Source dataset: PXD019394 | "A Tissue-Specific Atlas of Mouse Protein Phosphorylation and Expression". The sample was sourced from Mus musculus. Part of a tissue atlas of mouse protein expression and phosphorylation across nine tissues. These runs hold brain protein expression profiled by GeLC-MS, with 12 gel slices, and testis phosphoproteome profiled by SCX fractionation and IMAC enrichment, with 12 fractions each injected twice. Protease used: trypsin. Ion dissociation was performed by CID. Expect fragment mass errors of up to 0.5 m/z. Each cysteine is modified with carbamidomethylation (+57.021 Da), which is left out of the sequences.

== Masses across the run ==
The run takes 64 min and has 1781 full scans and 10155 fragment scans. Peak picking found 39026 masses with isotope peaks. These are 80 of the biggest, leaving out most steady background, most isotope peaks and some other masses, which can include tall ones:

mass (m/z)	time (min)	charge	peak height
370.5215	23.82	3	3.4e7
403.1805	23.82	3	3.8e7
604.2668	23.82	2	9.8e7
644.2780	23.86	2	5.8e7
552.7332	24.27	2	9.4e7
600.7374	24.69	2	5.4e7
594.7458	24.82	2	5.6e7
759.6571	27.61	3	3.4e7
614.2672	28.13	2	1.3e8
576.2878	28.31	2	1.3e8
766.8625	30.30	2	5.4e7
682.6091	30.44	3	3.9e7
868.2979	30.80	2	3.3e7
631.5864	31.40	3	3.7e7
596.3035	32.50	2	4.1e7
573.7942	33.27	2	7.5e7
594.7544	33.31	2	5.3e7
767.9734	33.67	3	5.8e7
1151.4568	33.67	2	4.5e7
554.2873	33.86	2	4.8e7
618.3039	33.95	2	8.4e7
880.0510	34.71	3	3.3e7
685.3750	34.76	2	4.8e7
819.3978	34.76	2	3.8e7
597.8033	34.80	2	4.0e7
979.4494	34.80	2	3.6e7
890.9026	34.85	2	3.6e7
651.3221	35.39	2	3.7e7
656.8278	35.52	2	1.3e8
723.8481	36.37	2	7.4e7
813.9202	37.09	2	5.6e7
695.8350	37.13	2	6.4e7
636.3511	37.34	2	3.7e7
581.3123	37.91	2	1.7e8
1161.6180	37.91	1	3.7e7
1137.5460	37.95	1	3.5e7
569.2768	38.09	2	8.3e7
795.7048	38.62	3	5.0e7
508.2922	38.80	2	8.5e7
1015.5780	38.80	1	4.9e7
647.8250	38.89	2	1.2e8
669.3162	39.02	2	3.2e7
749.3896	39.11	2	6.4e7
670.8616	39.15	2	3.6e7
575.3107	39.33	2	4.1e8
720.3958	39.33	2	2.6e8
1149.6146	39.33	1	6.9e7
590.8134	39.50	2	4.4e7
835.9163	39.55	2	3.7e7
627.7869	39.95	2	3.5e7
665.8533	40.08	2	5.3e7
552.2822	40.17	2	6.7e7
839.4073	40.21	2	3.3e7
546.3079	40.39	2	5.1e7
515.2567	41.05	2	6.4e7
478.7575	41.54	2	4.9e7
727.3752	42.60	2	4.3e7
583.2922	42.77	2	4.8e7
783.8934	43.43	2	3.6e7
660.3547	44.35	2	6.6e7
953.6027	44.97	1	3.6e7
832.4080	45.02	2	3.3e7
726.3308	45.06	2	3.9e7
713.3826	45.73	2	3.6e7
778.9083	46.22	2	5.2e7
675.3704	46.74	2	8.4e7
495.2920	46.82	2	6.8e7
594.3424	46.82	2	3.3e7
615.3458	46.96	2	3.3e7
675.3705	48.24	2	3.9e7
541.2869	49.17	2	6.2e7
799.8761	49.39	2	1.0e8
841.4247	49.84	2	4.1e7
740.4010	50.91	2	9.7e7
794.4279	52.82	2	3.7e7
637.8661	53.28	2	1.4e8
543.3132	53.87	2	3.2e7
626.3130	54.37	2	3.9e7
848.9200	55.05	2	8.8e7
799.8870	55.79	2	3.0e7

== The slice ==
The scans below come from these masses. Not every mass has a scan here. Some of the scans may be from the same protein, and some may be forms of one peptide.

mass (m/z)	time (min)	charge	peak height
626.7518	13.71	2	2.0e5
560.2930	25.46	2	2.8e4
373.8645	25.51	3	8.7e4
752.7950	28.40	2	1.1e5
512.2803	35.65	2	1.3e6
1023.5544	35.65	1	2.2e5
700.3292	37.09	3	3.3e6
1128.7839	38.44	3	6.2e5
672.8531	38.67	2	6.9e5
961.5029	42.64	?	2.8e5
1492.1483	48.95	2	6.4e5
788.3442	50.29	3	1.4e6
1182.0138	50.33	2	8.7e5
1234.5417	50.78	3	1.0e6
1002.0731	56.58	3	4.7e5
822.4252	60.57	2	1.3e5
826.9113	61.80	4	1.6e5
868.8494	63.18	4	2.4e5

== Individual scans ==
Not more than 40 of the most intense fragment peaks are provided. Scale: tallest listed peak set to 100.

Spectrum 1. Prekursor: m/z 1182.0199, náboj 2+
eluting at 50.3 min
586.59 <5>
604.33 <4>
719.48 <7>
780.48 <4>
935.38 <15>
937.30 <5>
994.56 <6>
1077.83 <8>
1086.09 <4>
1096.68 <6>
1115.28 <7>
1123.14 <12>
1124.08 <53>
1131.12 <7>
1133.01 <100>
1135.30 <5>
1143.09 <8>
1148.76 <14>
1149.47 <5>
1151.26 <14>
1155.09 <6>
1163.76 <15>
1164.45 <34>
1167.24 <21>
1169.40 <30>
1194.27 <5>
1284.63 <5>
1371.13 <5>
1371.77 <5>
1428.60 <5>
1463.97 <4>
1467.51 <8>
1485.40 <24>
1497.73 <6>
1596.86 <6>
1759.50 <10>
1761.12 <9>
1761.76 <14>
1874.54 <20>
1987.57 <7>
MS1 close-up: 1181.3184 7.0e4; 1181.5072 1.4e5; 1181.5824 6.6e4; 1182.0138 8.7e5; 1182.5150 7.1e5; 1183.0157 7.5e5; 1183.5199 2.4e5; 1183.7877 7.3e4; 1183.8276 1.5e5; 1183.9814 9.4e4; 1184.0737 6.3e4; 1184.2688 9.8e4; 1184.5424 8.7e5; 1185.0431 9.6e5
Assigned peaks:
ion	m/z
y6	604.33
y9	935.38
y11	1169.40
y12	1284.63
y14	1485.40
y16	1761.76
y17	1874.54
y18^2+	994.56
y19^2+	1077.83
b10	1194.27
b12	1428.60
b15	1759.50
y11-H2O	1151.26
y14-H2O	1467.51
b7-H3PO4	780.48
precursor-H3PO4^2+	1133.01
Top candidate: AHS[+79.9663]LLFENSDSFSEDTGTLGR - secure, 98%
Protein: Phosphatase and actin regulator 4 (Phactr4, Q501J7)

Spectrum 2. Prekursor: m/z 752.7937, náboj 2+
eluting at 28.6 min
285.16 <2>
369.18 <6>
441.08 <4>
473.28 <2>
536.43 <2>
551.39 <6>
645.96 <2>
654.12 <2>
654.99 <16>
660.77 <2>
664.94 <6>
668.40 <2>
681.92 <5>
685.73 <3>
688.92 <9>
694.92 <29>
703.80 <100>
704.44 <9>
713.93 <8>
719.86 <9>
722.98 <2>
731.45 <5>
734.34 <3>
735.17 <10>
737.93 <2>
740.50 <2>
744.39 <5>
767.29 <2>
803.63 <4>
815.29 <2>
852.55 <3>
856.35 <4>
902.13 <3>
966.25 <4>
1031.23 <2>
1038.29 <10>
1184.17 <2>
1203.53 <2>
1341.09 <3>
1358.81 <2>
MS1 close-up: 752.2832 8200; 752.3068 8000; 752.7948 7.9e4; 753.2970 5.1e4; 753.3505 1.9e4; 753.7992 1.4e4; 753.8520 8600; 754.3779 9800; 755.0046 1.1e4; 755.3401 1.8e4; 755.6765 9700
Assigned peaks:
ion	m/z
y3	369.18
y8	966.25
b2	285.16
b5	654.12
b7	856.35
y5-H3PO4	551.39
b4-H3PO4	441.08
b9-H3PO4	1038.29
precursor-H3PO4^2+	703.80
Top candidate: RQSS[+79.9663]DSDLS[+79.9663]PPR - uncertain, 50%; else RQS[+79.9663]SDSDLS[+79.9663]PPR - outside chance, 25%
These differ only in where the modification sits.
Protein: BUD13 homolog (Bud13, Q8R149), if the peptide is right

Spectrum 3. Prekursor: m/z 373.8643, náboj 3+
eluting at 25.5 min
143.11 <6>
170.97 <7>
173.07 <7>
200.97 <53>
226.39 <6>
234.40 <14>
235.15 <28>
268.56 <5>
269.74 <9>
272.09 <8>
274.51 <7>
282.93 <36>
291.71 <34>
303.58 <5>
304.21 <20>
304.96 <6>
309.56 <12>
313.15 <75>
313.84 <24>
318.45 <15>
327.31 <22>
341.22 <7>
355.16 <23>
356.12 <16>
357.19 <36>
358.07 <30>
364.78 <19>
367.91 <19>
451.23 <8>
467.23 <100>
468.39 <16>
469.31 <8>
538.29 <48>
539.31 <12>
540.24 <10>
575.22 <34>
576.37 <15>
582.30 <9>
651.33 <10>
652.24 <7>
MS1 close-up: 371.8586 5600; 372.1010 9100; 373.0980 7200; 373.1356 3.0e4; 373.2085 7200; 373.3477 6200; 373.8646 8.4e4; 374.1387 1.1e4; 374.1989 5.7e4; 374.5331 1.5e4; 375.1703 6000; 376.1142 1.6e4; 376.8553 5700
Assigned peaks:
ion	m/z
y2	304.21
y3	467.23
y3^2+	234.40
y4	538.29
y4^2+	269.74
y5	651.33
b4^2+	235.15
b5	582.30
b5^2+	291.71
b6^2+	327.31
b4-H2O	451.23
b5-H2O^2+	282.93
precursor-H2O^3+	367.91
y3 13C	468.39
y4 13C	539.31
Top candidate: PKQDLAYER - secure, 99%
Protein: Eukaryotic translation initiation factor 3 subunit L (Eif3l, Q8QZY1)

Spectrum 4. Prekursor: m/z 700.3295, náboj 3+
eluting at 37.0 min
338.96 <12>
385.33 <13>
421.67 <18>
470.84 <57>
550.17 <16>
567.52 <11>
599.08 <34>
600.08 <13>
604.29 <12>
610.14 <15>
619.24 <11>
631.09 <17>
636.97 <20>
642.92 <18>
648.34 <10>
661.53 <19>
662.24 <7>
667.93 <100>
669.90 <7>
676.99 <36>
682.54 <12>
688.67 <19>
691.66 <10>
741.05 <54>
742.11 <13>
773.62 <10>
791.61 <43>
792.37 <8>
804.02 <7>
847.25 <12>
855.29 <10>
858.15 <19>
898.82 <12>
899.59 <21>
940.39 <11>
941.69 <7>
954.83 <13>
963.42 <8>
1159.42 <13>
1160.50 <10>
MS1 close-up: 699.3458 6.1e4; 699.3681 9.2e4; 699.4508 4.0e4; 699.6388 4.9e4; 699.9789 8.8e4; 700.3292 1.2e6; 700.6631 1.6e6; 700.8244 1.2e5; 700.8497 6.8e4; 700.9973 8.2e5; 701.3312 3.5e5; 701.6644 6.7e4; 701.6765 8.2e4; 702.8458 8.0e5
Assigned peaks:
ion	m/z
y9^2+	599.08
y10^2+	676.99
b14^2+	898.82
b15^2+	963.42
a5	648.34
Top candidate: AFYFM[+15.9949]ARALQNFCCKR - uncertain, 50%
Protein: Sodium channel protein type 11 subunit alpha (Scn11a, Q9R053), if the peptide is right

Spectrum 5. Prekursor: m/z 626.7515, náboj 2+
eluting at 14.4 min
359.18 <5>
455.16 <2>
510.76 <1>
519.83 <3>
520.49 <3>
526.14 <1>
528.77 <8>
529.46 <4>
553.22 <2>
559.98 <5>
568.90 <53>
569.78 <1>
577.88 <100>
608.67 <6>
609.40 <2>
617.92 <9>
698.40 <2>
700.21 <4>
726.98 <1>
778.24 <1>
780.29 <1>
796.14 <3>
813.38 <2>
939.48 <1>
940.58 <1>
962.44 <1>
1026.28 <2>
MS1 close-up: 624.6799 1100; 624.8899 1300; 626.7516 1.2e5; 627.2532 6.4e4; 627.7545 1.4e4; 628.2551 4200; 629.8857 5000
Assigned peaks:
ion	m/z
y3	359.18
y4	526.14
y6	700.21
b5	553.22
b5-H3PO4	455.16
precursor-H3PO4^2+	577.88
precursor-H2O^2+	617.92
Top candidate: KSGS[+79.9663]ISSS[+79.9663]PSR - uncertain, 50%; else KS[+79.9663]GSISSS[+79.9663]PSR - uncertain, 40%
These differ only in where the modification sits.
Protein: Delta(14)-sterol reductase LBR (Lbr, Q3U9G9)

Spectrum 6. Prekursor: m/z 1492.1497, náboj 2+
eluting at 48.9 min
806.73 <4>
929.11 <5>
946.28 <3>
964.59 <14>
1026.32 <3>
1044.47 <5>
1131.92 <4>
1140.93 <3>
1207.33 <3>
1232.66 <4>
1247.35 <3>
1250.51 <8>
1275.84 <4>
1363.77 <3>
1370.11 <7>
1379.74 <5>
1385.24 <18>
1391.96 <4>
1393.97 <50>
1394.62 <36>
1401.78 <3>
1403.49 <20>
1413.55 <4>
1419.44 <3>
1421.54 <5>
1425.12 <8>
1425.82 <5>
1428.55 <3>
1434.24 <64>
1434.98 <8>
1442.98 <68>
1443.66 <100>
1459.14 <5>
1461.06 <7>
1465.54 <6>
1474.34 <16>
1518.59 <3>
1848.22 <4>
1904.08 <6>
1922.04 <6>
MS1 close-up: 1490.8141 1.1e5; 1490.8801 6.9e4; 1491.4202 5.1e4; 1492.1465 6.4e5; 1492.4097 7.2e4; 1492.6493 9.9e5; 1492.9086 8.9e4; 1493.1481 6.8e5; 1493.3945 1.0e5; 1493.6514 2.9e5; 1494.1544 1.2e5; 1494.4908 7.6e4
Assigned peaks:
ion	m/z
y9	964.59
y13	1393.97
b13-H3PO4	1207.33
b14-H3PO4	1363.77
b19-H3PO4	1922.04
b25-H3PO4^2+	1247.35
b27-H3PO4^2+	1370.11
precursor-H3PO4^2+	1442.98
Top candidate: TGTGS[+79.9663]PFAGNS[+79.9663]PAREGEQDAGSLKDVFK - uncertain, 55%; else TGTGS[+79.9663]PFAGNSPAREGEQDAGS[+79.9663]LKDVFK - outside chance, 10%; else T[+79.9663]GTGSPFAGNS[+79.9663]PAREGEQDAGSLKDVFK - outside chance, 10%; else TGT[+79.9663]GSPFAGNS[+79.9663]PAREGEQDAGSLKDVFK - outside chance, 5%
These differ only in where the modification sits.
Protein: Zinc finger CCCH domain-containing protein 4 (Zc3h4, Q6ZPZ3), if the peptide is right

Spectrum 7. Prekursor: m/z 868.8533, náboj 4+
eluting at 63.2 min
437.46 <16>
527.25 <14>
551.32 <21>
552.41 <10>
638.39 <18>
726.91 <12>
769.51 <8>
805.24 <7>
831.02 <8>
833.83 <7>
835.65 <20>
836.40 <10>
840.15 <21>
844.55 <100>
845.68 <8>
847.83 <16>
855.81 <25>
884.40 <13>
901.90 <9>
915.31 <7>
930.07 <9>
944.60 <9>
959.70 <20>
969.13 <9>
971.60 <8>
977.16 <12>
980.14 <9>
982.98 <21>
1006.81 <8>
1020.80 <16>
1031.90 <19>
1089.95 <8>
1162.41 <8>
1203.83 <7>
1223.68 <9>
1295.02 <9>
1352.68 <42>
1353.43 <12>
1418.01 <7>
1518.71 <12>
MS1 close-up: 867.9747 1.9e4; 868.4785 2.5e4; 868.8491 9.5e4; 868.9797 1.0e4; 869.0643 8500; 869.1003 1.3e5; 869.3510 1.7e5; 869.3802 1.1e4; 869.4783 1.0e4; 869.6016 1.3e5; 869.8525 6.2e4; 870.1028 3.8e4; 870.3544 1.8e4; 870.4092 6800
Assigned peaks:
ion	m/z
y3	437.46
y4	551.32
y5	638.39
y6	769.51
y7	884.40
y23^3+	982.98
y24^3+	1020.80
b4	527.25
b10	1203.83
b16^2+	1031.90
b17^2+	1089.95
b20^2+	1295.02
b21^2+	1352.68
b22^2+	1418.01
b24^2+	1518.71
precursor-H3PO4^4+	844.55
y4 13C	552.41
Top candidate: LNWLSVDFNNWKDWEDDS[+79.9663]DEDMSNFDR - uncertain, 45%; else LNWLS[+79.9663]VDFNNWKDWEDDSDEDMSNFDR - uncertain, 40%
These differ only in where the modification sits.
Protein: Prostaglandin E synthase 3 (Ptges3, Q9R0Q7)

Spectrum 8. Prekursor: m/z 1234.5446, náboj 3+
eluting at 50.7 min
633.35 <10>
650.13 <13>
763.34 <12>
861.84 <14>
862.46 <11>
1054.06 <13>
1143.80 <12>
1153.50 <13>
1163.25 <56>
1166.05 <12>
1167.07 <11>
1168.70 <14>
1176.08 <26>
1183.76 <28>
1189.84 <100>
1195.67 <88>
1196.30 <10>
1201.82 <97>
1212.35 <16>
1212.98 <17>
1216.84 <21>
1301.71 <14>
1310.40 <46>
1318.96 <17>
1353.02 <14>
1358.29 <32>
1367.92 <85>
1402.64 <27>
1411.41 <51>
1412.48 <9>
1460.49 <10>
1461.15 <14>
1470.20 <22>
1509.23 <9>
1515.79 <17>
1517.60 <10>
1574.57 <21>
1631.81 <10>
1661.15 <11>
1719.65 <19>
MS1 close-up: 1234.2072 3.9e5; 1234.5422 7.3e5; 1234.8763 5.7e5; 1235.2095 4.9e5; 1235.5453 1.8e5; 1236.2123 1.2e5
Assigned peaks:
ion	m/z
y22^2+	1310.40
y23^2+	1367.92
y24^2+	1411.41
y25^2+	1460.49
y26^2+	1517.60
y27^2+	1574.57
y21-H3PO4^2+	1212.98
y22-H2O^2+	1301.71
b7-H2O	763.34
b8-H2O	862.46
precursor-H3PO4^3+	1201.82
Top candidate: ENPVLDIVSNPEQSAVEQGDSNS[+79.9663]S[+79.9663]FNEHLKEK isolated at M+1 - outside chance, 20%; else ENPVLDIVSNPEQS[+79.9663]AVEQGDS[+79.9663]NSSFNEHLKEK isolated at M+1 - outside chance, 15%; else ENPVLDIVSNPEQSAVEQGDS[+79.9663]NSS[+79.9663]FNEHLKEK isolated at M+1 - outside chance, 10%; else ENPVLDIVSNPEQSAVEQGDS[+79.9663]NS[+79.9663]SFNEHLKEK isolated at M+1 - outside chance, 10%
These differ only in where the modification sits.
Protein: TP53-binding protein 1 (Tp53bp1, P70399), if the peptide is right

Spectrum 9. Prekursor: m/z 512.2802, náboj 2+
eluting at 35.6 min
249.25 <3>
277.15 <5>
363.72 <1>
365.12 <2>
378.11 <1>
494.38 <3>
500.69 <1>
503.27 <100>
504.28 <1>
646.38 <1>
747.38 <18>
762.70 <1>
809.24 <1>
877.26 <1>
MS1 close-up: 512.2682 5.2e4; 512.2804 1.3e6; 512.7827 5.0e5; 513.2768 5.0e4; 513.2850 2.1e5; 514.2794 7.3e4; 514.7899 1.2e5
Assigned peaks:
ion	m/z
y7	747.38
b2	277.15
a2	249.25
precursor-H2O^2+	503.27
Top candidate: LYTTMPVAK - probable, 90%
Protein: Eukaryotic translation initiation factor 3 subunit L (Eif3l, Q8QZY1)

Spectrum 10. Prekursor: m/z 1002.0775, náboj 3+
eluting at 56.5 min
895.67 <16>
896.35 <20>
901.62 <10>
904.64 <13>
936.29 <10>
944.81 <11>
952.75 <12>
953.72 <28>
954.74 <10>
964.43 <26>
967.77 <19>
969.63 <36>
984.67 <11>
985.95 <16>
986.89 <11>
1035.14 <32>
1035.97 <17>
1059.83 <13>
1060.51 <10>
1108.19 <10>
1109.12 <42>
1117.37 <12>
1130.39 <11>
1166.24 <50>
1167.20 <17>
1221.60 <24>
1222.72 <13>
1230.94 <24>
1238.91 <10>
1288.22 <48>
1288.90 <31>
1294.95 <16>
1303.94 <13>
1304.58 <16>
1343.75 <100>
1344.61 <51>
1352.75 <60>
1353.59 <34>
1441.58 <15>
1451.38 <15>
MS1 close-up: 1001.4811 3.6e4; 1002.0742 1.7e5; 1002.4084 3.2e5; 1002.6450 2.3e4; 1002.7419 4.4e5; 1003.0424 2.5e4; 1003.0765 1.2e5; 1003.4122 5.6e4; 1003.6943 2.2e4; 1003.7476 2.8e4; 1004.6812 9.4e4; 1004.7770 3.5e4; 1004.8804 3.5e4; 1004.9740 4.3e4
Assigned peaks:
ion	m/z
y16^2+	953.72
y17^2+	1035.14
y19^2+	1166.24
y21^2+	1288.22
y22^2+	1352.75
b7	936.29
y16-H3PO4^2+	904.64
y17-H3PO4^2+	985.95
b19-H2O^2+ or y20-H2O^2+	1221.60
b19^2+ or y20^2+	1230.94
precursor-H3PO4^3+	969.63
Top candidate: NWEDEDFYDS[+79.9663]DDDTFLDRTGLVEK - uncertain, 40%; else NWEDEDFYDSDDDTFLDRT[+79.9663]GLVEK - outside chance, 30%; else NWEDEDFYDSDDDT[+79.9663]FLDRTGLVEK - outside chance, 20%
These differ only in where the modification sits.
Protein: Solute carrier family 4 (anion exchanger), member 1, adaptor protein (Slc4a1ap, E9PX68)

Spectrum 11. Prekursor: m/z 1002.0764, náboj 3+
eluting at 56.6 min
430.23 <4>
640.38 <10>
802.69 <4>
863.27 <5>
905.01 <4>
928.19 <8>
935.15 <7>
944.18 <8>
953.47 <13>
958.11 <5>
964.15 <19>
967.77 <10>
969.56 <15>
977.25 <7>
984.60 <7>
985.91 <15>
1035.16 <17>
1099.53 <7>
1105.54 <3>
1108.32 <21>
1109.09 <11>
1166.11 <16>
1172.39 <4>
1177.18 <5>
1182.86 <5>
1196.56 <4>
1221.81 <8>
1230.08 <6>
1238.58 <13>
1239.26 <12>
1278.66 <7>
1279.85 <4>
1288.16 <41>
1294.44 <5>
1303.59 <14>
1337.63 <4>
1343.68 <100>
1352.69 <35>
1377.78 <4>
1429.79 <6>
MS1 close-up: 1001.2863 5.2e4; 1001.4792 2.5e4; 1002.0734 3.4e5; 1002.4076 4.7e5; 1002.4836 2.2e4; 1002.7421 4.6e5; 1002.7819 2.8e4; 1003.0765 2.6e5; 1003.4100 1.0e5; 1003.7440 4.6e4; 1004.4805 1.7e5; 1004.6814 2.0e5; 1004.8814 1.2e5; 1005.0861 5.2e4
Assigned peaks:
ion	m/z
y7	802.69
y11	1278.66
y16^2+	953.47
y17^2+	1035.16
y18^2+	1108.32
y19^2+	1166.11
y21^2+	1288.16
y22^2+	1352.69
y23^3+	964.15
b3	430.23
b23^2+	1429.79
y17-H3PO4^2+	985.91
y21-H3PO4^2+	1239.26
y22-H3PO4^2+	1303.59
y22-H2O^2+	1343.68
b9-H2O	1196.56
precursor-H3PO4^3+	969.56
y11 13C	1279.85
Top candidate: NWEDEDFYDS[+79.9663]DDDTFLDRTGLVEK - favoured, 75%; else NWEDEDFYDSDDDT[+79.9663]FLDRTGLVEK - outside chance, 5%
These differ only in where the modification sits.
Protein: Solute carrier family 4 (anion exchanger), member 1, adaptor protein (Slc4a1ap, E9PX68)

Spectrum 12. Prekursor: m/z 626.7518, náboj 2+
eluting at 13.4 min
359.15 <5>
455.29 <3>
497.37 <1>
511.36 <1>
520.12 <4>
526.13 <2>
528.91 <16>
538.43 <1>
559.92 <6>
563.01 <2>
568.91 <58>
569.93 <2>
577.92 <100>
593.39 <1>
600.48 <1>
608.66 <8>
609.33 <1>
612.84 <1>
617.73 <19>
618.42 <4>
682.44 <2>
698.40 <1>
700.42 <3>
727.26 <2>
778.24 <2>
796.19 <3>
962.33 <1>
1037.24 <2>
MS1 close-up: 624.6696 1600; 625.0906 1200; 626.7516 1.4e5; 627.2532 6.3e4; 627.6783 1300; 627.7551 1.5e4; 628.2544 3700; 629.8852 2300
Assigned peaks:
ion	m/z
y3	359.15
y4	526.13
y6	700.42
b7	727.26
b5-H3PO4	455.29
precursor-H3PO4^2+	577.92
precursor-H2O^2+	617.73
precursor-NH3^2+	618.42
Top candidate: KSGS[+79.9663]ISSS[+79.9663]PSR - uncertain, 50%; else KS[+79.9663]GSISSS[+79.9663]PSR - outside chance, 20%; else KSGSISS[+79.9663]S[+79.9663]PSR - outside chance, 15%; else KSGSIS[+79.9663]SS[+79.9663]PSR - outside chance, 10%
These differ only in where the modification sits.
Protein: Delta(14)-sterol reductase LBR (Lbr, Q3U9G9)

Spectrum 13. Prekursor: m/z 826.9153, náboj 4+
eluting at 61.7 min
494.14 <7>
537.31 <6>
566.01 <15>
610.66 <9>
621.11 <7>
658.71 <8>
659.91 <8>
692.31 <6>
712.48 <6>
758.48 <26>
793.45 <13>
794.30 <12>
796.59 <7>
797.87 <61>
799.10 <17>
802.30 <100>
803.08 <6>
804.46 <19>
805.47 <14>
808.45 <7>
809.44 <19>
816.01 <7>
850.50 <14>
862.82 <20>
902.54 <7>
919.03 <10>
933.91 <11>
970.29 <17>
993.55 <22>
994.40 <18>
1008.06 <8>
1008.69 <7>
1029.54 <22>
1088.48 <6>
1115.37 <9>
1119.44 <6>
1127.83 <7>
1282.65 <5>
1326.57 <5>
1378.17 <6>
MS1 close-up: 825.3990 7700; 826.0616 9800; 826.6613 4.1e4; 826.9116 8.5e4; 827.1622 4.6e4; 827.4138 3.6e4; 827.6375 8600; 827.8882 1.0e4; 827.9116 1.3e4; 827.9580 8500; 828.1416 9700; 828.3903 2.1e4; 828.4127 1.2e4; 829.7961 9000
Assigned peaks:
ion	m/z
y7	804.46
y18^2+	993.55
y27^3+	970.29
b10	1119.44
b6-H3PO4	621.11
b7-H3PO4	692.31
y24^3+ or y16-NH3^2+	862.82
precursor-H3PO4^4+	802.30
Top candidate: NS[+79.9663]NPIIAELSQAMNSGTVLSKPS[+79.9663]PPLPPKR isolated at M+1 - uncertain, 45%; else NS[+79.9663]NPIIAELSQAMNS[+79.9663]GTVLSKPSPPLPPKR isolated at M+1 - outside chance, 10%; else NSNPIIAELS[+79.9663]QAMNSGTVLSKPS[+79.9663]PPLPPKR isolated at M+1 - outside chance, 10%; else NS[+79.9663]NPIIAELSQAMNSGT[+79.9663]VLSKPSPPLPPKR isolated at M+1 - outside chance, 5%
These differ only in where the modification sits.
Protein: Phosphatase and actin regulator 4 (Phactr4, Q501J7), if the peptide is right

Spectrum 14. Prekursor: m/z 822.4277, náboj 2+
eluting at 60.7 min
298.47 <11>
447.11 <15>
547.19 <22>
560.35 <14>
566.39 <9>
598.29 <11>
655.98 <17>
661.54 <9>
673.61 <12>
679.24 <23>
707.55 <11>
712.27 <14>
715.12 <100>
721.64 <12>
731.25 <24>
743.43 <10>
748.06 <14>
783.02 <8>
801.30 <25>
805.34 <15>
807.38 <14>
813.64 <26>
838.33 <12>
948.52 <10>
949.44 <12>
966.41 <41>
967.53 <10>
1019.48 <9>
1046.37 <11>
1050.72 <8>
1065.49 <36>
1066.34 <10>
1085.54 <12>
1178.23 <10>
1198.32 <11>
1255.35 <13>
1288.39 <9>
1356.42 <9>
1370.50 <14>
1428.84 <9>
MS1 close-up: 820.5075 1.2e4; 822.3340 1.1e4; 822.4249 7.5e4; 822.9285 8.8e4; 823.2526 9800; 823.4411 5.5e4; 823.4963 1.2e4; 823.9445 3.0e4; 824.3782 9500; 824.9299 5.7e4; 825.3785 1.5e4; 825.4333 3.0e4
Assigned peaks:
ion	m/z
y5	547.19
y9	1046.37
y13	1428.84
y13^2+	715.12
b6	598.29
b9-H2O	966.41
precursor-H2O^2+	813.64
b9-H2O 13C	967.53
Top candidate: SQPDGILCILGIDSR - uncertain, 45%
Protein: Dynein axonemal assembly factor 9 (Dnaaf9, Q7TT23), if the peptide is right

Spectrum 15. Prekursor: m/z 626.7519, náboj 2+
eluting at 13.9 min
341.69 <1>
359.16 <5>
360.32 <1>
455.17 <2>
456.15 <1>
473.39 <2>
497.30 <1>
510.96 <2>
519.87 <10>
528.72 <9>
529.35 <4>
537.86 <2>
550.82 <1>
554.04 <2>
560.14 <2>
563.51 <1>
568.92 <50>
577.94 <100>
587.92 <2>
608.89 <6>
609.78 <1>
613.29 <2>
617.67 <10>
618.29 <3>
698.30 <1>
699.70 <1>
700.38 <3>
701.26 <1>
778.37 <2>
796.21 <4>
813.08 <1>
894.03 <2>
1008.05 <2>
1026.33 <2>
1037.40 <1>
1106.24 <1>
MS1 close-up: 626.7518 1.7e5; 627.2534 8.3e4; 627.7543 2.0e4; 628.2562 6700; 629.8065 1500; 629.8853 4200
Assigned peaks:
ion	m/z
y3	359.16
y10-H3PO4	1026.33
b5-H2O	455.17
b8-H3PO4	796.21
precursor-H3PO4^2+	577.94
precursor-H2O^2+	617.67
Top candidate: KSGSIS[+79.9663]SS[+79.9663]PSR - uncertain, 40%; else KSGSISS[+79.9663]S[+79.9663]PSR - outside chance, 25%; else KSGS[+79.9663]ISSS[+79.9663]PSR - outside chance, 10%; else KSGSIS[+79.9663]S[+79.9663]SPSR - outside chance, 10%
These differ only in where the modification sits.
Protein: Delta(14)-sterol reductase LBR (Lbr, Q3U9G9)

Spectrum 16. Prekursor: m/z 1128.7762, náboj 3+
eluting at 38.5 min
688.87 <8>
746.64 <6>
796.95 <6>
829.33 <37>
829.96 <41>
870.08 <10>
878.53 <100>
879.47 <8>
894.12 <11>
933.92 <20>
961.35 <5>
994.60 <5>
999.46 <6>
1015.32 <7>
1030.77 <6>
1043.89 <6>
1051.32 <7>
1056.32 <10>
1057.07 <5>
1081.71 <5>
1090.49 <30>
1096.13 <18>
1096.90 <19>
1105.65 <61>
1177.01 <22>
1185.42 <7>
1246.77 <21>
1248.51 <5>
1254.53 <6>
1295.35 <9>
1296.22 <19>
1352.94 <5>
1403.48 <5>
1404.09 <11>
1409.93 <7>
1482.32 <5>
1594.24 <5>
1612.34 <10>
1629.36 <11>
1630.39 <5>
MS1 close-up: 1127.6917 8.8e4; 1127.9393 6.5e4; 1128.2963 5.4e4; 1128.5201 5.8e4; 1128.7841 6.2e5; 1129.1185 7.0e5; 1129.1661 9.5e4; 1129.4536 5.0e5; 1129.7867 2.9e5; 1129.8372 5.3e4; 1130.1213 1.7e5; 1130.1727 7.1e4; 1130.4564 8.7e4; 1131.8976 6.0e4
Assigned peaks:
ion	m/z
y13^2+	688.87
y15^2+	829.96
y16^2+	878.53
y20^2+	1105.65
y21^2+	1185.42
y23^2+	1295.35
y24^2+	1352.94
y25^2+	1403.48
b9	1015.32
y17-H3PO4^2+	894.12
y17-H2O^2+	933.92
y23-H3PO4^2+	1246.77
b11-H2O	1254.53
precursor-H3PO4^3+	1096.13
Top candidate: ASYQETDGYCPDLEPS[+79.9663]DSEAEGEGSKETPR - outside chance, 35%; else ASYQETDGYCPDLEPSDSEAEGEGSKET[+79.9663]PR - outside chance, 30%; else ASYQETDGYCPDLEPSDSEAEGEGS[+79.9663]KETPR - outside chance, 15%; else ASYQETDGYCPDLEPSDS[+79.9663]EAEGEGSKETPR - outside chance, 10%
These differ only in where the modification sits.
Protein: Protein Jade-3 (Jade3, Q6IE82)

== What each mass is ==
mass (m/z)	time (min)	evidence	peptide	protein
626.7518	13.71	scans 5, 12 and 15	KSGS[+79.9663]ISSS[+79.9663]PSR (site uncertain)	Lbr
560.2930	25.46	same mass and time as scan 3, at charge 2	PKQDLAYER	Eif3l
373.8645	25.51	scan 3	PKQDLAYER	Eif3l
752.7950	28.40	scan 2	RQSS[+79.9663]DSDLS[+79.9663]PPR (only a guess)	Bud13, if the peptide is right
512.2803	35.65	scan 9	LYTTMPVAK	Eif3l
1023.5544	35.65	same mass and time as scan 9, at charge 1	LYTTMPVAK	Eif3l
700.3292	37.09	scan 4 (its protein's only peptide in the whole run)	AFYFM[+15.9949]ARALQNFCCKR (uncertain)	Scn11a, if the peptide is right (rests on one peptide)
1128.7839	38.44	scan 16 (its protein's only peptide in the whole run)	ASYQETDGYCPDLEPS[+79.9663]DSEAEGEGSKETPR (site uncertain)	Jade3 (rests on one peptide)
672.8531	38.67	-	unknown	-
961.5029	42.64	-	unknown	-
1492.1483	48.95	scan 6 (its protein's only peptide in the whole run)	TGTGS[+79.9663]PFAGNS[+79.9663]PAREGEQDAGSLKDVFK (uncertain)	Zc3h4, if the peptide is right (rests on one peptide)
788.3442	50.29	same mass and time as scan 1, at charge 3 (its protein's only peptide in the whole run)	AHS[+79.9663]LLFENSDSFSEDTGTLGR	Phactr4 (rests on one peptide)
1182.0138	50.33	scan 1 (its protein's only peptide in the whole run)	AHS[+79.9663]LLFENSDSFSEDTGTLGR	Phactr4 (rests on one peptide)
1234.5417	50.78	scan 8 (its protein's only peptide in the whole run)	ENPVLDIVSNPEQSAVEQGDSNS[+79.9663]S[+79.9663]FNEHLKEK isolated at M+1 (only a guess)	Tp53bp1, if the peptide is right (rests on one peptide)
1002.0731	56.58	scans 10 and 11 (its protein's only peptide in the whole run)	NWEDEDFYDS[+79.9663]DDDTFLDRTGLVEK (site uncertain)	Slc4a1ap (rests on one peptide)
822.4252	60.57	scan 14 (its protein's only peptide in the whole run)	SQPDGILCILGIDSR (only a guess)	Dnaaf9, if the peptide is right (rests on one peptide)
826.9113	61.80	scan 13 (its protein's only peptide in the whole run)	NS[+79.9663]NPIIAELSQAMNSGTVLSKPS[+79.9663]PPLPPKR isolated at M+1 (only a guess)	Phactr4, if the peptide is right (rests on one peptide)
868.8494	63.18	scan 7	LNWLSVDFNNWKDWEDDS[+79.9663]DEDMSNFDR (site uncertain)	Ptges3

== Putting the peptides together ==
- Scans 3 and 9: 2 peptides of Eukaryotic translation initiation factor 3 subunit L (Eif3l, Q8QZY1). These scans cover residues 30-38 and 466-474 of its 564 residues.